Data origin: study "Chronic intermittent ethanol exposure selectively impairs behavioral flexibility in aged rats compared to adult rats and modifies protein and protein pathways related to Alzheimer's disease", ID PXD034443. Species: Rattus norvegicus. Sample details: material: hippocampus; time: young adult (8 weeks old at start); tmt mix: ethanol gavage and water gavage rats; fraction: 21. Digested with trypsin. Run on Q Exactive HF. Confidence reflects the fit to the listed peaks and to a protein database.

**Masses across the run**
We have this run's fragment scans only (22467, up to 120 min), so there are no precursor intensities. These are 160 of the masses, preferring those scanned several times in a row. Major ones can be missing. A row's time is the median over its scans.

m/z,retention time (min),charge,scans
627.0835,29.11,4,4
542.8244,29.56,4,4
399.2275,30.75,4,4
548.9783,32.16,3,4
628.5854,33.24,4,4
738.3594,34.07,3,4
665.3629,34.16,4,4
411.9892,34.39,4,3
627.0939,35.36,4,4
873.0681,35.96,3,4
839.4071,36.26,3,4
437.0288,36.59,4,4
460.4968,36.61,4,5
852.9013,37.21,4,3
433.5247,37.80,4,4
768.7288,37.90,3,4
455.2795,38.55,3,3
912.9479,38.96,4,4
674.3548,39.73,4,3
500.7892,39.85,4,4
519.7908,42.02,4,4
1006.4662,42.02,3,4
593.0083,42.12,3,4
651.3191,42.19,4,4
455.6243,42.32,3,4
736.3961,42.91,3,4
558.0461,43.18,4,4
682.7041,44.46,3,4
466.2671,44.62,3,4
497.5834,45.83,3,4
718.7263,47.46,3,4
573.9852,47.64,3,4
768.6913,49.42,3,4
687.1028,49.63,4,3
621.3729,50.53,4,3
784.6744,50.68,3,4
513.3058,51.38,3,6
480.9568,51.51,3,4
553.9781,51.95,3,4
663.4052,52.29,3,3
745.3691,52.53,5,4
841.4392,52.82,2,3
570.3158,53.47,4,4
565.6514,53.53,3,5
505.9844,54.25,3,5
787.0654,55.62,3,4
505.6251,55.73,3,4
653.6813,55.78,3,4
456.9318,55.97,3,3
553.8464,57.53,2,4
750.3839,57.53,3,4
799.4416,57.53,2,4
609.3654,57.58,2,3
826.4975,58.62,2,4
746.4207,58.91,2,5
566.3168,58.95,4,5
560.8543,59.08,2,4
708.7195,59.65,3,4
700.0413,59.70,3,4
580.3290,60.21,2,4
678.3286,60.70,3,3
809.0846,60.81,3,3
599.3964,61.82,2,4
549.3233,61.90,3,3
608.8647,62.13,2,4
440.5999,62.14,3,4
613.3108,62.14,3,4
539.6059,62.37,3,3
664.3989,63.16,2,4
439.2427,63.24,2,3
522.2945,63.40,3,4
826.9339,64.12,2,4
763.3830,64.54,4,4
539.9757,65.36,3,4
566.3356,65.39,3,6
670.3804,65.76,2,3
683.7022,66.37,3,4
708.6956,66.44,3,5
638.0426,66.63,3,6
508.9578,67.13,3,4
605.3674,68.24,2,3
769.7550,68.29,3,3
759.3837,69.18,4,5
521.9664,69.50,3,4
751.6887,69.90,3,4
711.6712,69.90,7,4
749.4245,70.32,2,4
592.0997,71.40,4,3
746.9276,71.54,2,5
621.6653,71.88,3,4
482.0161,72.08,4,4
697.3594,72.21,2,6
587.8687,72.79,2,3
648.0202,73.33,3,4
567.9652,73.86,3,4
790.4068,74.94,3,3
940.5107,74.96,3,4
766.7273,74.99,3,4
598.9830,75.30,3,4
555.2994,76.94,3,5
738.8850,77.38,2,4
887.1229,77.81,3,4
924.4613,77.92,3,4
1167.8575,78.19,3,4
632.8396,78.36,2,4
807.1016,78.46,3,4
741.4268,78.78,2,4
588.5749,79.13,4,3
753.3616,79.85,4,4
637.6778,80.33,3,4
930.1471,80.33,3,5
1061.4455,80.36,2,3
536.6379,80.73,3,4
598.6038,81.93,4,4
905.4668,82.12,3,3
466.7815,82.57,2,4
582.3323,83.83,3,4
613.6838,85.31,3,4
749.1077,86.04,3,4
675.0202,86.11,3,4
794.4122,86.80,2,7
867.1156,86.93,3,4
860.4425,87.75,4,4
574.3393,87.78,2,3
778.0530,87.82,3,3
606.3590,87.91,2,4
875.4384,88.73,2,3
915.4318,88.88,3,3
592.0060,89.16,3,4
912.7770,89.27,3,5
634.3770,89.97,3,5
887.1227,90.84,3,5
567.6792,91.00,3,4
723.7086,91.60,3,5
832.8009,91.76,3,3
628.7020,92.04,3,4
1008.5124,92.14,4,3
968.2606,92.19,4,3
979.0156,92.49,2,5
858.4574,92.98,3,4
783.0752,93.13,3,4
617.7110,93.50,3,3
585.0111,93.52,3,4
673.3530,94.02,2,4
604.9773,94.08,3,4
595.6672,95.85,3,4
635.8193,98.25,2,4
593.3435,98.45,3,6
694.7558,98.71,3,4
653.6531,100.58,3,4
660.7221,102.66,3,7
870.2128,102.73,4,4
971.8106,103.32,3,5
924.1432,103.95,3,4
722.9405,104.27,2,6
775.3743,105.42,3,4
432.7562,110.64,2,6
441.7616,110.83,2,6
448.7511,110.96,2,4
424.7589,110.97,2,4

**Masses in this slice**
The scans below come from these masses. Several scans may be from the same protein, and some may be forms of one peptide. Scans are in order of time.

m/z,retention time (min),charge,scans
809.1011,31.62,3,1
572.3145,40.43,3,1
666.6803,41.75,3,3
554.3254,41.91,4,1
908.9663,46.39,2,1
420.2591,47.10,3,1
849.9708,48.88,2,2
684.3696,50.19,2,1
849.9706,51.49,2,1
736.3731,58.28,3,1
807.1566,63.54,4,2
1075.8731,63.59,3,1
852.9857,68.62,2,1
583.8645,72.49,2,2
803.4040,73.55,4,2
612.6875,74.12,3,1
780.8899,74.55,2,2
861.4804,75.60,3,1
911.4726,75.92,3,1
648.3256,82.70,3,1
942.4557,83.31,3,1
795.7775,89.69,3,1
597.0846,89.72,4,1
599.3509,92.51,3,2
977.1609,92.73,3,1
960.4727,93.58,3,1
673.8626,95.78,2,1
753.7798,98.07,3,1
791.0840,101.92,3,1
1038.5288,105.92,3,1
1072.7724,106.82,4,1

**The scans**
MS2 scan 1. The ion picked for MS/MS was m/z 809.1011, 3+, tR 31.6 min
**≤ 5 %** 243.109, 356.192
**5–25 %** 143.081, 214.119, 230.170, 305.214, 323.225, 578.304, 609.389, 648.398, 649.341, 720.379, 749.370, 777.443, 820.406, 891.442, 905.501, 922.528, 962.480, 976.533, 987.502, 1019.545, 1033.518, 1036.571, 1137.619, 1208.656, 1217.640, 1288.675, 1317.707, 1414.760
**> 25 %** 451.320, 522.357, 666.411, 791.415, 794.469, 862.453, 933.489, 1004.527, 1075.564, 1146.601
Explained peaks: 451.320 y1 +K[TMTpro], 522.357 y2 +A, 609.389 y3 +S, 666.411 y4 +G, 794.469 y5 +Q, 922.528 y6 +Q, 1036.571 y7 +N, 1137.619 y8 +T, 1208.656 y9 +A, 578.304 b5, 649.341 b6 +A, 720.379 b7 +A, 791.415 b8 +A, 862.453 b9 +A, 933.489 b10 +A, 1004.527 b11 +A, 1075.564 b12 +A, 1146.601 b13 +A, 1217.640 b14 +A, 1288.675 b15 +A, 648.398 y4-18, 777.443 y5-17, 905.501 y6-17, 1019.545 y7-17, 987.502 b11-17, 976.533 a11, 143.081 int AA, 214.119 int AAA, 243.109 int NQ, 305.214 intact tag
Leading candidate: LAQQHAAAAAAAAAATNQQGSAK[TMTpro] (99%)
Source protein: F-box-like/WD repeat-containing protein TBL1XR1 (Tbl1xr1, A6IHE1)

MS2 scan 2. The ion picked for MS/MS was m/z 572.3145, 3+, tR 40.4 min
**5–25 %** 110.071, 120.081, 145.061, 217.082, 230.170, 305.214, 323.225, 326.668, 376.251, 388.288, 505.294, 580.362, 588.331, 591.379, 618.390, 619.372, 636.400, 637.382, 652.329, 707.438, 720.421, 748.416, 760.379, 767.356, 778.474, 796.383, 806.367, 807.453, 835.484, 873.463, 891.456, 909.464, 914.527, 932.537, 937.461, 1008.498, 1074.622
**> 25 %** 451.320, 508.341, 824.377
Explained peaks: 451.320 y1 +K[TMTpro], 508.341 y2 +G, 636.400 y3 +Q, 707.438 y4 +A, 778.474 y5 +A, 376.251 b1 +[TMTpro]-A, 505.294 b2 +E, 652.329 b3 +M[Oxidation], 767.356 b4 +N[Deamidated], 824.377 b5 +G, 937.461 b6 +L, 1008.498 b7 +A, 618.390 y3-18, 619.372 y3-17, 588.331 b3-64, 760.379 b5-64, 806.367 b5-18, 873.463 b6-64, 796.383 a5, 909.464 a6, 305.214 intact tag
Leading candidate: [TMTpro]-AEM[Oxidation]N[Deamidated]GLAAQGK[TMTpro] (99%)
Source protein: Fructose-bisphosphate aldolase C (Aldoc, P09117)

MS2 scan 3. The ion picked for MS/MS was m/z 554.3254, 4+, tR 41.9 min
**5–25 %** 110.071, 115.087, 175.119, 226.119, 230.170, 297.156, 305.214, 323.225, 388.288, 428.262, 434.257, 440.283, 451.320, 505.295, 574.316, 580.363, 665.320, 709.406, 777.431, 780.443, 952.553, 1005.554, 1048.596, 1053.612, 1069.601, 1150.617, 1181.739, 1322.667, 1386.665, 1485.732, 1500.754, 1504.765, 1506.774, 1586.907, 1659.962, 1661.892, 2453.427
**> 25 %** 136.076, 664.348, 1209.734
Explained peaks: 451.320 y1 +K[TMTpro], 580.363 y2 +E, 709.406 y3 +E, 780.443 y4 +A, 1005.554 y6 +PQ, 664.348 b3 +[TMTpro]-TEE, 777.431 b4 +L, 1209.734 b5 +K[TMTpro], 1181.739 a5, 297.156 int PQA, 305.214 intact tag
Leading candidate: [TMTpro]-TEELK[TMTpro]PQAEEK[TMTpro] (99%)
Source protein: G3BP stress granule assembly factor 2 (G3bp2, A0ABK0L449)

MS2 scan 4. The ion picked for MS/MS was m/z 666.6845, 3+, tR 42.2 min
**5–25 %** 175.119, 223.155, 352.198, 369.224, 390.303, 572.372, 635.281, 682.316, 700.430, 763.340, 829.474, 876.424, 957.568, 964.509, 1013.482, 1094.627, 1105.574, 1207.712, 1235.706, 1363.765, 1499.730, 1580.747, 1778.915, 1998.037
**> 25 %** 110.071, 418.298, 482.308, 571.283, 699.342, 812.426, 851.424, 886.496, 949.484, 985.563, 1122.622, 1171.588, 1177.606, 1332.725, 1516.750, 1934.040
Explained peaks: 175.119 y1 +R, 635.281 y5, 763.340 y6 +Q, 876.424 y7 +I, 1013.482 y8 +H, 1580.747 y14, 418.298 b1 +[TMTpro]-L, 572.372 b3 +PG, 700.430 b4 +Q, 829.474 b5 +E, 886.496 b6 +G, 985.563 b7 +V, 1122.622 b8 +H, 1235.706 b9 +I, 1363.765 b10 +Q, 571.283 y5-64, 699.342 y6-64, 812.426 y7-64, 949.484 y8-64, 1105.574 y10-64, 1516.750 y14-64, 390.303 a1, 957.568 a7, 1094.627 a8, 1207.712 a9, 1998.037 p, 110.071 imm H
Leading candidate: [TMTpro]-LPGQEGVHIQPM[Oxidation]SER (99%)
Source protein: Prickle planar cell polarity protein 2 (Prickle2, A0ABK0LLG8)
Probably mixed in: [TMTpro]-TAVC[Carbamidomethyl]DIPPR [z=2] - 369.224 y3, 482.308 y4, 851.424 b5, 964.509 b6

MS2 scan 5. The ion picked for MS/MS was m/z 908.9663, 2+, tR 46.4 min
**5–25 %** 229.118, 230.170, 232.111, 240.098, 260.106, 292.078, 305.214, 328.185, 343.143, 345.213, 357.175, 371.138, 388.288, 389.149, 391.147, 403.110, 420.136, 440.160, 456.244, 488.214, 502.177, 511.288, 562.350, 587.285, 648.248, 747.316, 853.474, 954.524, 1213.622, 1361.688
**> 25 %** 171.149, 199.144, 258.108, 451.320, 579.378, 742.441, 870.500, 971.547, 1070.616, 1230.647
Explained peaks: 451.320 y1 +K[TMTpro], 579.378 y2 +Q, 742.441 y3 +Y, 870.500 y4 +Q, 971.547 y5 +T, 1070.616 y6 +V, 1230.647 y7 +C[Carbamidomethyl], 1361.688 y8 +M, 199.144 b2 +VV, 328.185 b3 +E, 456.244 b4 +Q, 587.285 b5 +M, 747.316 b6 +C[Carbamidomethyl], 562.350 y2-17, 853.474 y4-17, 954.524 y5-17, 1213.622 y7-17, 171.149 a2, 229.118 int VE, 232.111 int QM-28, 240.098 int EQ-18, 258.108 int EQ, 260.106 int QM, 292.078 int MC[Carbamidomethyl], 357.175 int VEQ, 371.138 int EQM-18, 389.149 int EQM, 391.147 int MC[Carbamidomethyl]V, 420.136 int QMC[Carbamidomethyl], 488.214 int VEQM, 305.214 intact tag
Leading candidate: VVEQMC[Carbamidomethyl]VTQYQK[TMTpro] (99%)
Source protein: Major prion protein (Prnp, P13852)

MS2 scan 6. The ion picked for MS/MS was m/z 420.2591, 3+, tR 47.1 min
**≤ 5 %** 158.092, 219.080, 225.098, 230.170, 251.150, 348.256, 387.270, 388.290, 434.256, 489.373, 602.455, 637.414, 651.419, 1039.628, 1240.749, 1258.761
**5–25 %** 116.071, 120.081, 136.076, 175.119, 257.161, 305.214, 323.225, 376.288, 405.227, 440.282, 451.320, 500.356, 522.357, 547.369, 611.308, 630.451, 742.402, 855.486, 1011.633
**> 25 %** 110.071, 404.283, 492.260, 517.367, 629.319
Explained peaks: 175.119 y1 +R, 405.227 y3 +MV, 492.260 y4 +S, 629.319 y5 +H, 742.402 y6 +L, 855.486 y7 +L, 404.283 b1 +[TMTpro]-V, 517.367 b2 +L, 630.451 b3 +L, 158.092 y1-17, 257.161 y2-17, 611.308 y5-18, 376.288 a1, 489.373 a2, 602.455 a3, 1258.761 p, 219.080 int SM, 225.098 int HS, 251.150 int LH, 110.071 imm H, 305.214 intact tag
Leading candidate: [TMTpro]-VLLHSMVR (99%)
Source protein: Valine--tRNA ligase, mitochondrial (Vars2, Q6MG21)

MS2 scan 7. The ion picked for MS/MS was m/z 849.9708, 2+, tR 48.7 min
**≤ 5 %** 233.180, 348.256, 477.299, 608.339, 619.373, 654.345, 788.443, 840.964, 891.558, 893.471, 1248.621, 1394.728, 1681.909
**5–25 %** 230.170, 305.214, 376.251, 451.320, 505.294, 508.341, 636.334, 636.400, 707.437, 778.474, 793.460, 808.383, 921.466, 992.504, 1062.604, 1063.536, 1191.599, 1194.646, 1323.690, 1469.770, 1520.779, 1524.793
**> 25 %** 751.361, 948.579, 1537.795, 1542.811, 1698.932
Relative to scan 2, the neutral mass is about 15.99 Da lighter. Recurring here: scan 2's b1, b2, y1, y2, y3, y4 and y5. Shifted by that mass: that scan's b3 to 636.334, b4 to 751.361, b5 to 808.383, b6 to 921.466, b7 to 992.504.
Explained peaks: 451.320 y1 +K[TMTpro], 508.341 y2 +G, 636.400 y3 +Q, 707.437 y4 +A, 778.474 y5 +A, 891.558 y6 +L, 948.579 y7 +G, 1194.646 y9 +MN[Deamidated], 1323.690 y10 +E, 376.251 b1 +[TMTpro]-A, 505.294 b2 +E, 636.334 b3 +M, 751.361 b4 +N[Deamidated], 808.383 b5 +G, 921.466 b6 +L, 992.504 b7 +A, 1063.536 b8 +A, 1191.599 b9 +Q, 1248.621 b10 +G, 619.373 y3-17, 348.256 a1, 477.299 a2, 608.339 a3, 893.471 a6, 840.964 p-18^2, 1698.932 p, 305.214 intact tag
Leading candidate: [TMTpro]-AEMN[Deamidated]GLAAQGK[TMTpro] (99%)
Source protein: Fructose-bisphosphate aldolase C (Aldoc, P09117)

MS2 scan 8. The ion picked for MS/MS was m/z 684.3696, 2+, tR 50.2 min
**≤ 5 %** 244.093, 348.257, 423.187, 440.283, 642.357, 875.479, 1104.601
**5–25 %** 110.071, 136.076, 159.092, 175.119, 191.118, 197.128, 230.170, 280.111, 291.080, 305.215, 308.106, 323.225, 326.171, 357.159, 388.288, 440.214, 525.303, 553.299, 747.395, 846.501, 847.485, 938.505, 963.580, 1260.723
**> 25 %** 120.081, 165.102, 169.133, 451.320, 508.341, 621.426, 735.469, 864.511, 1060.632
Explained peaks: 451.320 y1 +K[TMTpro], 508.341 y2 +G, 621.426 y3 +I, 735.469 y4 +N, 864.511 y5 +E, 963.580 y6 +V, 1060.632 y7 +P, 308.106 b2 +FC[Carbamidomethyl], 846.501 y5-18, 847.485 y5-17, 280.111 a2, 169.133 int PV-28, 197.128 int PV, 244.093 int EN, 326.171 int PVE, 357.159 int C[Carbamidomethyl]PV, 440.214 int PVEN, 553.299 int PVENI, 120.081 imm F, 305.215 intact tag
Leading candidate: FC[Carbamidomethyl]PVENIGK[TMTpro] (99%)
Source protein: Mitochondrial-processing peptidase subunit alpha (Pmpca, P20069)

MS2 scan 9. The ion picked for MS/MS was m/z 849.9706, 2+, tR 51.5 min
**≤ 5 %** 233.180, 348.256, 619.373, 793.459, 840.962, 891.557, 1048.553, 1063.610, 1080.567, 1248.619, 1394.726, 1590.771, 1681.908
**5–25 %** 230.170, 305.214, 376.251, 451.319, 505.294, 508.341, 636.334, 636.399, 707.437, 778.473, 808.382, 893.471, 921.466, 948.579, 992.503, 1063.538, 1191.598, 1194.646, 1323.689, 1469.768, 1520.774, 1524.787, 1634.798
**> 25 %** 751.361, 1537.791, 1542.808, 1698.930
The same precursor as scan 7, but 3 min later. Recurring here: scan 7's y2, y3, y4, y5, y6, y7, y9 and y10.
Explained peaks: 451.319 y1 +K[TMTpro], 508.341 y2 +G, 636.399 y3 +Q, 707.437 y4 +A, 778.473 y5 +A, 891.557 y6 +L, 948.579 y7 +G, 1063.610 y8 +N[Deamidated], 1194.646 y9 +M, 1323.689 y10 +E, 376.251 b1 +[TMTpro]-A, 505.294 b2 +E, 636.334 b3 +M, 751.361 b4 +N[Deamidated], 808.382 b5 +G, 921.466 b6 +L, 992.503 b7 +A, 1063.538 b8 +A, 1191.598 b9 +Q, 1248.619 b10 +G, 619.373 y3-17, 348.256 a1, 893.471 a6, 840.962 p-18^2, 1698.930 p, 305.214 intact tag
Leading candidate: [TMTpro]-AEMN[Deamidated]GLAAQGK[TMTpro] (99%)
Source protein: Fructose-bisphosphate aldolase C (Aldoc, P09117)

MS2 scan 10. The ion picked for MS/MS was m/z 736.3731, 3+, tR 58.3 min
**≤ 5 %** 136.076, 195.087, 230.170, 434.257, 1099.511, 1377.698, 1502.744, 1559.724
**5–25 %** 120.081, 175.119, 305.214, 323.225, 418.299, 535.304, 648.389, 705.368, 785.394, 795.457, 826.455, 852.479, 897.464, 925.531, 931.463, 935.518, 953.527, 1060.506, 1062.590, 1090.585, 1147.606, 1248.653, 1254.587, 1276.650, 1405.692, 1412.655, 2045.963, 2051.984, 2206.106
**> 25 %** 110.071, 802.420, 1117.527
Explained peaks: 175.119 y1 +R, 705.368 y6, 802.420 y7 +P, 931.463 y8 +E, 1060.506 y9 +E, 1117.527 y10 +G, 1254.587 y11 +H, 1412.655 y13 +GT, 1559.724 y14 +F, 434.257 b1 +[TMTpro]-E, 535.304 b2 +T, 648.389 b3 +L, 795.457 b4 +F, 852.479 b5 +G, 953.527 b6 +T, 1090.585 b7 +H, 1147.606 b8 +G, 1276.650 b9 +E, 1405.692 b10 +E, 1502.744 b11 +P, 785.394 y7-17, 1099.511 y10-18, 935.518 b6-18, 925.531 a6, 1062.590 a7, 1248.653 a9, 1377.698 a10, 195.087 int HG, 110.071 imm H, 120.081 imm F, 305.214 intact tag
Leading candidate: [TMTpro]-ETLFGTHGEEPPFTNAR (99%)
Source protein: Tissue factor (F3, P42533)

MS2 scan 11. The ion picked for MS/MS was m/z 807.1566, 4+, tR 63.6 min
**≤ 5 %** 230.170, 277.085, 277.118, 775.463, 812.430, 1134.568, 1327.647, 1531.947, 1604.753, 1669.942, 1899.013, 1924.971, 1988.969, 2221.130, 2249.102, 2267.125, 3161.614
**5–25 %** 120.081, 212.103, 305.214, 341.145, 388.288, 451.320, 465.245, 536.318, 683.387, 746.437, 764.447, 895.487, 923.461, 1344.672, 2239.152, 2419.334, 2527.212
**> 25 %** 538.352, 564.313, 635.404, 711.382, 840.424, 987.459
Explained peaks: 451.320 y1 +K[TMTpro], 538.352 y2 +S, 635.404 y3 +P, 764.447 y4 +E, 895.487 y5 +M, 1669.942 y9, 1899.013 y11 +ND, 2239.152 y14 +PNE, 465.245 b1 +[TMTpro]-C[Carbamidomethyl], 564.313 b2 +V, 711.382 b3 +F, 840.424 b4 +E, 987.459 b5 +M[Oxidation], 1988.969 b11, 746.437 y4-18, 2221.130 y14-18, 923.461 b5-64, 1924.971 b11-64, 2267.125 b14-64, 2527.212 b16-64, 536.318 a2, 683.387 a3, 812.430 a4, 212.103 int PN, 277.085 int EM[Oxidation], 277.118 int FE, 341.145 int PNE, 775.463 int NDK[TMTpro]L, 120.081 imm F, 305.214 intact tag
Leading candidate: [TMTpro]-C[Carbamidomethyl]VFEM[Oxidation]PNENDK[TMTpro]LNDMEPSK[TMTpro] (99%)
Source protein: Vesicle-associated membrane protein-associated protein A (Vapa, Q9Z270)

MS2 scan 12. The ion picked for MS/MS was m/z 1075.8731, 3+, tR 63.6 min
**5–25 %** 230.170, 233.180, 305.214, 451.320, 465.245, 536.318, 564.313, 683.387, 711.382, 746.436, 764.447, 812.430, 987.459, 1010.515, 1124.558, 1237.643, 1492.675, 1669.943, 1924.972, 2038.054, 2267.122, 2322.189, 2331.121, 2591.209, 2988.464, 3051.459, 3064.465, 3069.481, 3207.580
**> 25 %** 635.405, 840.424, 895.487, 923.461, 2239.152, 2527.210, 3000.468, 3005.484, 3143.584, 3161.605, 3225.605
Same neutral mass as scan 11, at another charge and at about the same time. Recurring here: scan 11's b4, b5, y1, y3, y4, y5, y9 and y14.
Explained peaks: 451.320 y1 +K[TMTpro], 635.405 y3 +PS, 764.447 y4 +E, 895.487 y5 +M, 1010.515 y6 +D, 1124.558 y7 +N, 1237.643 y8 +L, 1669.943 y9 +K[TMTpro], 2239.152 y14, 465.245 b1 +[TMTpro]-C[Carbamidomethyl], 564.313 b2 +V, 711.382 b3 +F, 840.424 b4 +E, 987.459 b5 +M[Oxidation], 2331.121 b14, 2591.209 b16 +ME, 746.436 y4-18, 2322.189 y15-64, 923.461 b5-64, 1492.675 b10-64, 1924.972 b11-64, 2038.054 b12-64, 2267.122 b14-64, 2527.210 b16-64, 536.318 a2, 683.387 a3, 812.430 a4, 3225.605 p, 305.214 intact tag
Leading candidate: [TMTpro]-C[Carbamidomethyl]VFEM[Oxidation]PNENDK[TMTpro]LNDMEPSK[TMTpro] (99%)
Source protein: Vesicle-associated membrane protein-associated protein A (Vapa, Q9Z270)

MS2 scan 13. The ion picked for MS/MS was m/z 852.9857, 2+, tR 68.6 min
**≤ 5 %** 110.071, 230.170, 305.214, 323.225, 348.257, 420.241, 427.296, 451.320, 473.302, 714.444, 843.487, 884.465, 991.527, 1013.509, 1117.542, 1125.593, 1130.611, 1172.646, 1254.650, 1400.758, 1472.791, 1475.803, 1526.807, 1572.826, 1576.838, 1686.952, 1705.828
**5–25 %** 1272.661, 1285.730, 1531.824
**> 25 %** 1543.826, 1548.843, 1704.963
Explained peaks: 451.320 y1 +K[TMTpro], 843.487 y4 +E[Cation:Na]IQ, 1172.646 y7 +SLE, 1285.730 y8 +L, 420.241 b1 +[TMTpro]-D, 1013.509 b6, 1254.650 b8 +IQ, 1704.963 p, 305.214 intact tag
Leading candidate: [TMTpro]-DLSLEEIQK[TMTpro] and a sodium ion in place of a proton (+21.982 Da), position not fixed by the fragments (40%) / anything else (60%)
Source protein: Stathmin (Stmn1, P13668) (or a close relative), if the peptide is right

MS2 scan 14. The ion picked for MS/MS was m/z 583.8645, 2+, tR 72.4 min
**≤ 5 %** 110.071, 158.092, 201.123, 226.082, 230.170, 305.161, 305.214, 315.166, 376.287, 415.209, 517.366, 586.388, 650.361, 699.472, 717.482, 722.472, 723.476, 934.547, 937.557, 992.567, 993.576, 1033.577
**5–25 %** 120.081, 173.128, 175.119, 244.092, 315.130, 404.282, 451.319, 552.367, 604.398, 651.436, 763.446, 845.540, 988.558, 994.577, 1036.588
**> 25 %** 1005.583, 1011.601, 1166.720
Explained peaks: 175.119 y1 +R, 650.361 y5, 763.446 y6 +L, 404.282 b1 +[TMTpro]-V, 517.366 b2 +L, 604.398 b3 +S, 717.482 b4 +L, 845.540 b5 +Q, 158.092 y1-17, 305.161 y2-17, 586.388 b3-18, 699.472 b4-18, 376.287 a1, 1166.720 p, 120.081 imm F, 305.214 intact tag
Leading candidate: [TMTpro]-VLSLQFR (99%)
Source protein: Tyrosine-protein phosphatase non-receptor type 23 (Ptpn23, F1M951)

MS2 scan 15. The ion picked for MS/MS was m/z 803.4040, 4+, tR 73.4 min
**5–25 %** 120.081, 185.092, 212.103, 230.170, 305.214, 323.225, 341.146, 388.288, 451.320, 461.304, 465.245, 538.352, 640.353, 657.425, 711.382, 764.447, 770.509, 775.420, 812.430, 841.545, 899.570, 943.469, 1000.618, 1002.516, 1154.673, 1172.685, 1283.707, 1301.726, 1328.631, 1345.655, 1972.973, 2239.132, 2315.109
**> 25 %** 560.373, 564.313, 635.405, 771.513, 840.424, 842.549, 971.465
Relative to scan 11, this peptide measures about 15.01 Da lighter. Recurring here: scan 11's b1, b2, b3, b4, y1, y2, y3 and y4.
Explained peaks: 451.320 y1 +K[TMTpro], 538.352 y2 +S, 635.405 y3 +P, 764.447 y4 +E, 465.245 b1 +[TMTpro]-C[Carbamidomethyl], 564.313 b2 +V, 711.382 b3 +F, 840.424 b4 +E, 971.465 b5 +M, 1972.973 b11, 812.430 a4, 943.469 a5, 185.092 int PS, 212.103 int PN, 341.146 int PNE, 1002.516 int PNENDK[TMTpro], 120.081 imm F, 305.214 intact tag
Leading candidate: [TMTpro]-C[Carbamidomethyl]VFEMPNENDK[TMTpro]LN[Deamidated]DMEPSK[TMTpro] (55%) / [TMTpro]-C[Carbamidomethyl]VFEMPNEN[Deamidated]DK[TMTpro]LNDMEPSK[TMTpro] (20%) / [TMTpro]-C[Carbamidomethyl]VFEMPN[Deamidated]ENDK[TMTpro]LNDMEPSK[TMTpro] (15%)
The fragments leave the site open.
Source protein: Vesicle-associated membrane protein-associated protein A (Vapa, Q9Z270)

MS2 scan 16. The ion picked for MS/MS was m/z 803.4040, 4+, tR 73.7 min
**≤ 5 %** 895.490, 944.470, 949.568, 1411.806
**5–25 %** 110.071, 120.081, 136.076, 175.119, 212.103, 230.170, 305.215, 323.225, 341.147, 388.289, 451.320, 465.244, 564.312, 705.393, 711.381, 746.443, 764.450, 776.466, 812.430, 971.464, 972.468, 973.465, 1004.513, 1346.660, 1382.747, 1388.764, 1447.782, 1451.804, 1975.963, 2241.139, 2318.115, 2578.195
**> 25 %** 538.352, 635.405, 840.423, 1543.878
Explained peaks: 451.320 y1 +K[TMTpro], 538.352 y2 +S, 635.405 y3 +P, 764.450 y4 +E, 895.490 y5 +M, 465.244 b1 +[TMTpro]-C[Carbamidomethyl], 564.312 b2 +V, 711.381 b3 +F, 840.423 b4 +E, 971.464 b5 +M, 746.443 y4-18, 812.430 a4, 212.103 int PN, 341.147 int PNE, 120.081 imm F, 305.215 intact tag, 972.468 b5 isotope
Leading candidate: [TMTpro]-C[Carbamidomethyl]VFEMPNEN[Deamidated]DK[TMTpro]LNDMEPSK[TMTpro] (35%) / [TMTpro]-C[Carbamidomethyl]VFEMPN[Deamidated]ENDK[TMTpro]LNDMEPSK[TMTpro] (30%) / [TMTpro]-C[Carbamidomethyl]VFEMPNENDK[TMTpro]LN[Deamidated]DMEPSK[TMTpro] (25%)
The fragments leave the site open.
Source protein: Vesicle-associated membrane protein-associated protein A (Vapa, Q9Z270)

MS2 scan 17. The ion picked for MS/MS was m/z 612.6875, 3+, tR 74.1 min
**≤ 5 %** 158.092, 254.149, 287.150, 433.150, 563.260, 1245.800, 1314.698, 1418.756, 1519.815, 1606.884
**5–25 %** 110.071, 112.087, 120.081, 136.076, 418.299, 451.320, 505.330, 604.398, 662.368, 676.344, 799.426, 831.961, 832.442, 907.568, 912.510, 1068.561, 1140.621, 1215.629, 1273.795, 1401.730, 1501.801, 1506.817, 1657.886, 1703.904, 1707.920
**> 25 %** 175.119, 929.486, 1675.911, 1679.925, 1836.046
Explained peaks: 175.119 y1 +R, 563.260 y4 +LC[Carbamidomethyl]D, 676.344 y5 +L, 929.486 y8 +PGV, 1418.756 y12, 418.299 b1 +[TMTpro]-L, 505.330 b2 +S, 604.398 b3 +V, 907.568 b5 +FR, 1273.795 b9, 158.092 y1-17, 433.150 y3-17, 1068.561 y9-17, 1215.629 y10-17, 1314.698 y11-17, 1401.730 y12-17, 1245.800 a9, 1836.046 p, 254.149 int PGV, 112.087 imm R-17, 120.081 imm F
Leading candidate: [TMTpro]-LSVFRPGVLLC[Carbamidomethyl]DR (99%)
Source protein: Protein HTATIP2 (Htatip2, B0BNF8)

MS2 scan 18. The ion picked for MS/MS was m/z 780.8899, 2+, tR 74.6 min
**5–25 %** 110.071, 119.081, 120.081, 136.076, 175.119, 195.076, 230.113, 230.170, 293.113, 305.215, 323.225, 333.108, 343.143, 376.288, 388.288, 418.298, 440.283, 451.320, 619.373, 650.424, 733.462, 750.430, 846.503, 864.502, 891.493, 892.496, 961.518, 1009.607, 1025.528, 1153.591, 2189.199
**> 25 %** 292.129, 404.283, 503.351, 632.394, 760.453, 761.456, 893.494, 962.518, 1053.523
Explained peaks: 404.283 b1 +[TMTpro]-V, 503.351 b2 +V, 632.394 b3 +E, 760.453 b4 +Q, 891.493 b5 +M, 292.129 y2-18, 293.113 y2-17, 376.288 a1, 136.076 imm Y, 305.215 intact tag
Leading candidate: [TMTpro]-VVEQMC[Carbamidomethyl]VTQY (98%)
Source protein: Major prion protein (Prnp, P13852)

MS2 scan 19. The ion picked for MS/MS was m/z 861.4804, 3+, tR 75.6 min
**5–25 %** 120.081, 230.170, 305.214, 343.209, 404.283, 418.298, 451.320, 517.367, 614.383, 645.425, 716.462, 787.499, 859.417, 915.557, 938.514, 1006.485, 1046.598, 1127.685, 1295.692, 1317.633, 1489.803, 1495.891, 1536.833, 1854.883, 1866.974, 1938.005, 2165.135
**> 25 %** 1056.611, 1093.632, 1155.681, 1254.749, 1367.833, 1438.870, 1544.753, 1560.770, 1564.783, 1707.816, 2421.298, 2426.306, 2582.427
Explained peaks: 451.320 y1 +K[TMTpro], 1866.974 y12, 1938.005 y13 +A, 645.425 b3 +[TMTpro]-AIR, 716.462 b4 +A, 787.499 b5 +A, 120.081 imm F, 305.214 intact tag
Leading candidate: [TMTpro]-AIRAASEHLRM[Oxidation]FQYHK[TMTpro] (40%) / anything else (60%)
Source protein: Uncharacterized protein (Spata31c2l1, A0ABK0LHX3), if the peptide is right

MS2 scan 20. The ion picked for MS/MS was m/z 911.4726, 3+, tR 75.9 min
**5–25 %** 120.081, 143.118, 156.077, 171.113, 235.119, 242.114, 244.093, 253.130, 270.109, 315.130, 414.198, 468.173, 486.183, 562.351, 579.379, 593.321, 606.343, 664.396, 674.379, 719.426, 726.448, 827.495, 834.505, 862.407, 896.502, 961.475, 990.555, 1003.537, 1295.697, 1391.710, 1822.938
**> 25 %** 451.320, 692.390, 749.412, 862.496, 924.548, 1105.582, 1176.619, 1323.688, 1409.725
Explained peaks: 451.320 y1 +K[TMTpro], 579.379 y2 +Q, 726.448 y3 +F, 827.495 y4 +T, 924.548 y5 +P, 1409.725 y10, 593.321 b3 +[TMTpro]-SNS, 692.390 b4 +V, 749.412 b5 +G, 862.496 b6 +I, 990.555 b7 +Q, 1105.582 b8 +D, 1176.619 b9 +A, 1323.688 b10 +F, 562.351 y2-17, 1391.710 y10-18, 674.379 b4-18, 664.396 a4, 834.505 a6, 1295.697 a10, 143.118 int GI-28, 171.113 int GI, 244.093 int QD, 270.109 int PDG, 315.130 int QDA, 414.198 int GIQD, 486.183 int PDGSE, 120.081 imm F
Leading candidate: [TMTpro]-SNSVGIQDAFPDGSEPTFQK[TMTpro] (99%)
Source protein: AT-rich interaction domain 1A (Arid1a, D4A3E3)

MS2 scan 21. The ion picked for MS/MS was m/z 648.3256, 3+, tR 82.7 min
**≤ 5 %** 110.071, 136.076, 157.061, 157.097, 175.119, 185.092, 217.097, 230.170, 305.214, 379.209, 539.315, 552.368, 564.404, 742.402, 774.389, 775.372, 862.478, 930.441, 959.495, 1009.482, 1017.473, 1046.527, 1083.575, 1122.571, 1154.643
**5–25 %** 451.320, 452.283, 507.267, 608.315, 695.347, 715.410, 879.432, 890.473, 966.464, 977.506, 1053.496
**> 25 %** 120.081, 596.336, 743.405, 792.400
Explained peaks: 175.119 y1 +R, 379.209 y3 +FG, 507.267 y5 +GA, 608.315 y6 +T, 695.347 y7 +S, 792.400 y8 +P, 879.432 y9 +S, 966.464 y10 +S, 1053.496 y11 +S, 452.283 b1 +[TMTpro]-F, 539.315 b2 +S, 596.336 b3 +G, 743.405 b4 +F, 890.473 b5 +F, 977.506 b6 +S, 774.389 y8-18, 775.372 y8-17, 959.495 b6-18, 1046.527 b7-18, 715.410 a4, 862.478 a5, 157.097 int SP-28, 185.092 int SP, 120.081 imm F, 305.214 intact tag
Leading candidate: [TMTpro]-FSGFFSSSPSTGAFGR (99%)
Source protein: Pleckstrin homology domain-containing family G member 5 (Plekhg5, Q6RFZ7)

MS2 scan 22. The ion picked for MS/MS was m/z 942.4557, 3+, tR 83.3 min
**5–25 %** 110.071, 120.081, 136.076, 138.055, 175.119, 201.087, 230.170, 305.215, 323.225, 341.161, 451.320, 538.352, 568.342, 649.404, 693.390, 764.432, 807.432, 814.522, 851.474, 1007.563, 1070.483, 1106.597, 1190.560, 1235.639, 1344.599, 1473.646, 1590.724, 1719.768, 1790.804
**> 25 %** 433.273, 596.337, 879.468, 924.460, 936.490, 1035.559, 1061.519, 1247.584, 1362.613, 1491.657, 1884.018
Explained peaks: none made
Leading candidate: no peptide assigned

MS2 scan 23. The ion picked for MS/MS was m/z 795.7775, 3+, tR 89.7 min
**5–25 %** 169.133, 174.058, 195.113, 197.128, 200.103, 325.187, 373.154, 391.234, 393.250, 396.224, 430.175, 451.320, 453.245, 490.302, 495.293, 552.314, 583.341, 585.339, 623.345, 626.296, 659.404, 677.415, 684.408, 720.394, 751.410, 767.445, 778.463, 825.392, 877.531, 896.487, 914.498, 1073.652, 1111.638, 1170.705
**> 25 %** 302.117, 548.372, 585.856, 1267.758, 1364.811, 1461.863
Explained peaks: 451.320 y1 +K[TMTpro], 548.372 y2 +P, 677.415 y3 +E, 778.463 y4 +T, 877.531 y5 +V, 1073.652 y7 +PV, 1170.705 y8 +P, 585.856 y8^2, 1267.758 y9 +P, 1364.811 y10 +P, 1461.863 y11 +P, 174.058 b1 +[Acetyl]-M, 302.117 b2 +Q, 373.154 b3 +A, 430.175 b4 +G, 626.296 b6 +PV, 825.392 b8 +QA, 659.404 y3-18, 169.133 int PV-28, 195.113 int PP, 197.128 int PV, 200.103 int QA, 325.187 int PVQ, 391.234 int VPPP, 393.250 int PPVV, 396.224 int PVQA, 490.302 int PPPVV, 495.293 int PVQAV, 585.339 int PPPPPV
Leading candidate: [Acetyl]-MQAGPVQAVPPPPPVVTEPK[TMTpro] (99%)
Source protein: Splicing factor 3A subunit 1 (Sf3a1, D3ZQM0)

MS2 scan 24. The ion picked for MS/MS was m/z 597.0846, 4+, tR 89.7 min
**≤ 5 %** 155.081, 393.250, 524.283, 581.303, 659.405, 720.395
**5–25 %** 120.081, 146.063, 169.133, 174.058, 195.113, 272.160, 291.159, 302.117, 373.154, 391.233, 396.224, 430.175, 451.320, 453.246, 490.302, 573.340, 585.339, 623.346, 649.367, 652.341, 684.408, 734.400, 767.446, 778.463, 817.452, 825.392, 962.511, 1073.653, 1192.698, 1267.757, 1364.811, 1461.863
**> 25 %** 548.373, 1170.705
Same neutral mass as scan 23, at another charge and at about the same time. Shared peaks include scan 23's y1, y2, y4, y7, y8, y9, y10 and y11.
Explained peaks: 451.320 y1 +K[TMTpro], 548.373 y2 +P, 778.463 y4 +TE, 1073.653 y7 +PVV, 1170.705 y8 +P, 1267.757 y9 +P, 1364.811 y10 +P, 1461.863 y11 +P, 174.058 b1 +[Acetyl]-M, 302.117 b2 +Q, 373.154 b3 +A, 430.175 b4 +G, 825.392 b8, 659.405 y3-18, 146.063 a1, 155.081 int GP, 195.113 int PP, 391.233 int VPPP, 393.250 int PPVV, 396.224 int PVQA, 490.302 int PPPVV, 585.339 int PPPPPV
Leading candidate: [Acetyl]-MQAGPVQAVPPPPPVVTEPK[TMTpro] (99%)
Source protein: Splicing factor 3A subunit 1 (Sf3a1, D3ZQM0)

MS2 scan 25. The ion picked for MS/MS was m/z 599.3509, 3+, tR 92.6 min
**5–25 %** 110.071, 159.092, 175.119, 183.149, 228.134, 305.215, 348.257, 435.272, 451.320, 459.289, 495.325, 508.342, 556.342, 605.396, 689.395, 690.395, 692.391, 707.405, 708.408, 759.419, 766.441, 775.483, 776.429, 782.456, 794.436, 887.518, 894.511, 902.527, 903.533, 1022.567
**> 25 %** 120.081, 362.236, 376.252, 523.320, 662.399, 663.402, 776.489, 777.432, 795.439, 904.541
Explained peaks: 175.119 y1 +R, 435.272 y3 +FI, 662.399 y6 +GGL, 775.483 y7 +I, 903.533 y8 +Q, 376.252 b1 +[TMTpro]-A, 523.320 b2 +F, 707.405 b4 +PS, 794.436 b5 +S, 689.395 b4-18, 776.429 b5-18, 348.257 a1, 495.325 a2, 766.441 a5, 228.134 int VQ, 120.081 imm F, 305.215 intact tag
Leading candidate: [TMTpro]-AFPSSVQIGGLFIR (99%)
Source protein: Glutamate receptor 4 (Gria4, P19493)

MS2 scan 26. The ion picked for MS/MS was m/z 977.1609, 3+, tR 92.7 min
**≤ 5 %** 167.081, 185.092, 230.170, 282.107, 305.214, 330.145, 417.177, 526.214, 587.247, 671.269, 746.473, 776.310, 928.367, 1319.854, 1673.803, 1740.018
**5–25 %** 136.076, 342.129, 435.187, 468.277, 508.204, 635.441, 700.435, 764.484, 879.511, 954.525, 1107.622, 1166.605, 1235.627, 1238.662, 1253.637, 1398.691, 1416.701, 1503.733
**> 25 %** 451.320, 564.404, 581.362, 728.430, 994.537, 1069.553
Explained peaks: 451.320 y1 +K[TMTpro], 564.404 y2 +L, 635.441 y3 +A, 764.484 y4 +E, 879.511 y5 +D, 994.537 y6 +D, 1107.622 y7 +I, 1238.662 y8 +M, 468.277 b1 +[TMTpro]-Y, 581.362 b2 +L, 728.430 b3 +F, 954.525 b5 +PE, 1069.553 b6 +D, 1166.605 b7 +P, 1253.637 b8 +S, 1416.701 b9 +Y, 1503.733 b10 +S, 746.473 y4-18, 1235.627 b8-18, 1398.691 b9-18, 1673.803 b12-18, 700.435 a3, 167.081 int PS-18, 185.092 int PS, 342.129 int PED, 435.187 int PSYS, 526.214 int PEDPS, 136.076 imm Y, 305.214 intact tag
Leading candidate: [TMTpro]-YLFPEDPSYSSTMIDDEALK[TMTpro] (99%)
Source protein: 5'-AMP-activated protein kinase catalytic subunit alpha-1 (Prkaa1, P54645)

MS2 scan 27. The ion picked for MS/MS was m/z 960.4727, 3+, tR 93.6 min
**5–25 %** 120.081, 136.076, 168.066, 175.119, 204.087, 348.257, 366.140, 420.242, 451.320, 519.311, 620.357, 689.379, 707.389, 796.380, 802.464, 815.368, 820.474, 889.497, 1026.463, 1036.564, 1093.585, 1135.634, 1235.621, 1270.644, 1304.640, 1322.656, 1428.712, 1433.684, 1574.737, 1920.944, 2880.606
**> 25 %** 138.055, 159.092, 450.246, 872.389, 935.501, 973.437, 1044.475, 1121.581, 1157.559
Explained peaks: 175.119 y1 +R, 450.246 y4 +GFA, 815.368 y7 +SYD, 872.389 y8 +G, 973.437 y9 +T, 1044.475 y10 +A, 1157.559 y11 +L, 1270.644 y12 +L, 1428.712 y14 +GT, 420.242 b1 +[TMTpro]-D, 519.311 b2 +V, 620.357 b3 +T, 707.389 b4 +S, 820.474 b5 +L, 935.501 b6 +D, 1121.581 b7 +W, 1235.621 b8 +N, 1322.656 b9 +S, 1026.463 y10-18, 689.379 b4-18, 802.464 b5-18, 1304.640 b9-18, 1433.684 b10-18, 1093.585 a7, 120.081 imm F, 136.076 imm Y, 159.092 imm W
Leading candidate: [TMTpro]-DVTSLDWNSEGTLLATGSYDGFAR (99%)
Source protein: F-box-like/WD repeat-containing protein TBL1XR1 (Tbl1xr1, A6IHE1)

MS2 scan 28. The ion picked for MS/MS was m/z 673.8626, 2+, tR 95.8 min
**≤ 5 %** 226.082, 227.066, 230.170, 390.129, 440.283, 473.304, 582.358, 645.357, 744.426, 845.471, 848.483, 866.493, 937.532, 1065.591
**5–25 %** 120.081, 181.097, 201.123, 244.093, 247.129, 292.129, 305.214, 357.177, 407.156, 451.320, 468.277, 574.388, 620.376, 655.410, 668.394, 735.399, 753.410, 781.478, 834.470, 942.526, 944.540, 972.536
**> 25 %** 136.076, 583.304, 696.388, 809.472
Explained peaks: 247.129 y2 +DI, 468.277 b1 +[TMTpro]-Y, 583.304 b2 +D, 696.388 b3 +L, 809.472 b4 +L, 972.536 b5 +Y, 357.177 y3-18, 440.283 a1, 668.394 a3, 781.478 a4, 944.540 a5, 244.093 int QD, 292.129 int YQ, 407.156 int YQD, 136.076 imm Y, 305.214 intact tag
Leading candidate: [TMTpro]-YDLLYQDI (99%)
Source protein: Thioredoxin-like protein (Txnl4b, A0ABK0LW60)

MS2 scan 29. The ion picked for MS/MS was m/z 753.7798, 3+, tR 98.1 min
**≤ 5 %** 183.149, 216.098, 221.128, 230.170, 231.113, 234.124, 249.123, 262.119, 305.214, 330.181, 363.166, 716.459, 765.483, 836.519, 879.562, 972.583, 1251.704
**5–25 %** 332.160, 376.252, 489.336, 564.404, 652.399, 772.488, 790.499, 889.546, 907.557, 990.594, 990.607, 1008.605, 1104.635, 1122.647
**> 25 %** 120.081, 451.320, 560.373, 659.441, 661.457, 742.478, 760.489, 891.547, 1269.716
Explained peaks: 451.320 y1 +K[TMTpro], 564.404 y2 +L, 661.457 y3 +P, 790.499 y4 +E, 891.547 y5 +T, 990.607 y6 +V, 376.252 b1 +[TMTpro]-A, 489.336 b2 +L, 560.373 b3 +A, 659.441 b4 +V, 760.489 b5 +T, 907.557 b6 +F, 1008.605 b7 +T, 1122.647 b8 +N, 1269.716 b9 +F, 772.488 y4-18, 742.478 b5-18, 889.546 b6-18, 990.594 b7-18, 1104.635 b8-18, 879.562 a6, 216.098 int TN, 221.128 int TF-28, 231.113 int TF-18, 234.124 int NF-28, 249.123 int TF, 262.119 int NF, 363.166 int FTN, 120.081 imm F, 305.214 intact tag
Leading candidate: [TMTpro]-ALAVTFTNFVTEPLK[TMTpro] (99%)
Source protein: Chloride channel CLIC-like protein 1 (Clcc1, Q9WU61)

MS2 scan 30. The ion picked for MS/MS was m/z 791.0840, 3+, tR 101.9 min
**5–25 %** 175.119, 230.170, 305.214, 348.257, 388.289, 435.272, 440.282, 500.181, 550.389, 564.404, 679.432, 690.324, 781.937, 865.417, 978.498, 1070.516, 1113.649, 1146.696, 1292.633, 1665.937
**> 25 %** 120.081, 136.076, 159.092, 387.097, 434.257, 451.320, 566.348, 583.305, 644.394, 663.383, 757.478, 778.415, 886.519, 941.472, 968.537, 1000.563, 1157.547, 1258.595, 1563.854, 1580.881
Explained peaks: 175.119 y1 +R, 435.272 y3 +LF, 663.383 y5 +LD, 778.415 y6 +D, 941.472 y7 +Y, 1070.516 y8 +E, 1157.547 y9 +S, 1258.595 y10 +T, 434.257 b1 +[TMTpro]-E, 644.394 b3 +PL, 757.478 b4 +L, 886.519 b5 +E, 1000.563 b6 +N, 1113.649 b7 +L, 120.081 imm F, 136.076 imm Y, 305.214 intact tag
Leading candidate: [TMTpro]-EPLLENLTSEYDLDLFR (99%)
Source protein: Histone acetyltransferase KAT7 (Kat7, Q810T5)

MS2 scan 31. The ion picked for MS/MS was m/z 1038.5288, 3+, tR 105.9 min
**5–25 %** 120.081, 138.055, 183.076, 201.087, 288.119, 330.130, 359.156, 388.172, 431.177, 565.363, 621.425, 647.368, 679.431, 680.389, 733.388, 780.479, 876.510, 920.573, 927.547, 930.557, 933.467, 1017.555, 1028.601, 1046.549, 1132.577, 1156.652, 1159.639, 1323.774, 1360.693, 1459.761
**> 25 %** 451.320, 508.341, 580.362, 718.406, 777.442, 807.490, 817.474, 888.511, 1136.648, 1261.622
Explained peaks: 451.320 y1 +K[TMTpro], 580.362 y2 +E, 679.431 y3 +V, 780.479 y4 +T, 927.547 y5 +F, 1028.601 y6 +T, 1156.652 y7 +Q, 201.087 b2 +[Acetyl]-SA, 330.130 b3 +E, 431.177 b4 +T, 183.076 b2-18, 120.081 imm F
Leading candidate: [Acetyl]-SAETPITLQMDMQDLQIQTFTVEK[TMTpro] (90%)
Source protein: Catenin alpha 3 (Ctnna3, A0A0G2JX81)

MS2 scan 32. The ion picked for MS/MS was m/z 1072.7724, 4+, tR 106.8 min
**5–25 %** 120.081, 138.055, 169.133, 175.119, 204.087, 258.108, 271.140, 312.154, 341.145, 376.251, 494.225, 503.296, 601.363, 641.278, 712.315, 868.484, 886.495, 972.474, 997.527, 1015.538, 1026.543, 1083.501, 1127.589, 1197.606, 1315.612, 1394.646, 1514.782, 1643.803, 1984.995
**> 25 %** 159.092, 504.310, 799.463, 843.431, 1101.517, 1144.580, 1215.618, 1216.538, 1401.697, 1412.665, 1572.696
Explained peaks: 175.119 y1 +R, 503.296 y4 +QVT, 843.431 y7 +PNE, 972.474 y8 +E, 1101.517 y9 +E, 1216.538 y10 +D, 1315.612 y11 +V, 1412.665 y12 +P, 1572.696 y13 +C[Carbamidomethyl], 376.251 b1 +[TMTpro]-A, 504.310 b2 +Q, 601.363 b3 +P, 799.463 b5 +PT, 886.495 b6 +S, 1015.538 b7 +E, 1144.580 b8 +E, 1215.618 b9 +A, 1401.697 b10 +W, 1514.782 b11 +L, 1984.995 b16, 1083.501 y9-18, 1394.646 y12-18, 868.484 b6-18, 997.527 b7-18, 1197.606 b9-18, 258.108 int QE, 271.140 int AAQ, 312.154 int PVD, 341.145 int EPN, 641.278 int PPTSEE, 120.081 imm F, 159.092 imm W
Leading candidate: [TMTpro]-AQPPTSEEAWLEAAQAFIQETLC[Carbamidomethyl]PVDEEPNEQVTR (99%)
Source protein: CST complex subunit CTC1 (RGD1563106_predicted, A6HFM7)

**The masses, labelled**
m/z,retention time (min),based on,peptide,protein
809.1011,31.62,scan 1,LAQQHAAAAAAAAAATNQQGSAK[TMTpro],Tbl1xr1
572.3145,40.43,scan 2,[TMTpro]-AEM[Oxidation]N[Deamidated]GLAAQGK[TMTpro],Aldoc
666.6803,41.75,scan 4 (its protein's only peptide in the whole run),[TMTpro]-LPGQEGVHIQPM[Oxidation]SER,Prickle2 (rests on one peptide)
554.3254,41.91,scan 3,[TMTpro]-TEELK[TMTpro]PQAEEK[TMTpro],G3bp2
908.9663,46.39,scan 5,VVEQMC[Carbamidomethyl]VTQYQK[TMTpro],Prnp
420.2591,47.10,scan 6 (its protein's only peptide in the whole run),[TMTpro]-VLLHSMVR,Vars2 (rests on one peptide)
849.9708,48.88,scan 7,[TMTpro]-AEMN[Deamidated]GLAAQGK[TMTpro],Aldoc
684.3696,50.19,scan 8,FC[Carbamidomethyl]PVENIGK[TMTpro],Pmpca
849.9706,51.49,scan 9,[TMTpro]-AEMN[Deamidated]GLAAQGK[TMTpro],Aldoc
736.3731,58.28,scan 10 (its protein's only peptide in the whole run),[TMTpro]-ETLFGTHGEEPPFTNAR,F3 (rests on one peptide)
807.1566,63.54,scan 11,[TMTpro]-C[Carbamidomethyl]VFEM[Oxidation]PNENDK[TMTpro]LNDMEPSK[TMTpro],Vapa
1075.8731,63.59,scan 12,[TMTpro]-C[Carbamidomethyl]VFEM[Oxidation]PNENDK[TMTpro]LNDMEPSK[TMTpro],Vapa
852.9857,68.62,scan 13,"[TMTpro]-DLSLEEIQK[TMTpro] plus a sodium ion in place of a proton (+21.982 Da), site not determined (only a guess)","Stmn1 (or a close relative), if the peptide is right"
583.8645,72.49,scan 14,[TMTpro]-VLSLQFR,Ptpn23
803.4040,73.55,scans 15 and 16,[TMTpro]-C[Carbamidomethyl]VFEMPNENDK[TMTpro]LN[Deamidated]DMEPSK[TMTpro] (site uncertain),Vapa
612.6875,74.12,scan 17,[TMTpro]-LSVFRPGVLLC[Carbamidomethyl]DR,Htatip2
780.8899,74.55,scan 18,[TMTpro]-VVEQMC[Carbamidomethyl]VTQY,Prnp
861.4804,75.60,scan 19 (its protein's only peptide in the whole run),[TMTpro]-AIRAASEHLRM[Oxidation]FQYHK[TMTpro] (only a guess),"Spata31c2l1, if the peptide is right (rests on one peptide)"
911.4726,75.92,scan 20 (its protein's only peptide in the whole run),[TMTpro]-SNSVGIQDAFPDGSEPTFQK[TMTpro],Arid1a (rests on one peptide)
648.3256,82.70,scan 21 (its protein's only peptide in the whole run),[TMTpro]-FSGFFSSSPSTGAFGR,Plekhg5 (rests on one peptide)
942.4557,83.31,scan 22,unassigned,-
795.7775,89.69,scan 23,[Acetyl]-MQAGPVQAVPPPPPVVTEPK[TMTpro],Sf3a1
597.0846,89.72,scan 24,[Acetyl]-MQAGPVQAVPPPPPVVTEPK[TMTpro],Sf3a1
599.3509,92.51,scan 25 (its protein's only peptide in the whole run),[TMTpro]-AFPSSVQIGGLFIR,Gria4 (rests on one peptide)
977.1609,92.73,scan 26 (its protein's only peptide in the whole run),[TMTpro]-YLFPEDPSYSSTMIDDEALK[TMTpro],Prkaa1 (rests on one peptide)
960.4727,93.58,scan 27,[TMTpro]-DVTSLDWNSEGTLLATGSYDGFAR,Tbl1xr1
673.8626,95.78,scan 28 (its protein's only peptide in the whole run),[TMTpro]-YDLLYQDI,Txnl4b (rests on one peptide)
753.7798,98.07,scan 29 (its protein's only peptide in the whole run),[TMTpro]-ALAVTFTNFVTEPLK[TMTpro],Clcc1 (rests on one peptide)
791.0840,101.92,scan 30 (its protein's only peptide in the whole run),[TMTpro]-EPLLENLTSEYDLDLFR,Kat7 (rests on one peptide)
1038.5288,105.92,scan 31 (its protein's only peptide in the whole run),[Acetyl]-SAETPITLQMDMQDLQIQTFTVEK[TMTpro],Ctnna3 (rests on one peptide)
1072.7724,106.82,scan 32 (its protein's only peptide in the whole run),[TMTpro]-AQPPTSEEAWLEAAQAFIQETLC[Carbamidomethyl]PVDEEPNEQVTR,CST complex subunit CTC1 (A6HFM7) (rests on one peptide)

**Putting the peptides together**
- Scans 1 and 27: 2 peptides of F-box-like/WD repeat-containing protein TBL1XR1 (Tbl1xr1, A6IHE1). These scans cover residues 103-125 and 227-250 of its 514 residues.
- Scans 5 and 18: 2 peptides of Major prion protein (Prnp, P13852). These scans cover residues 209-220 of its 254 residues.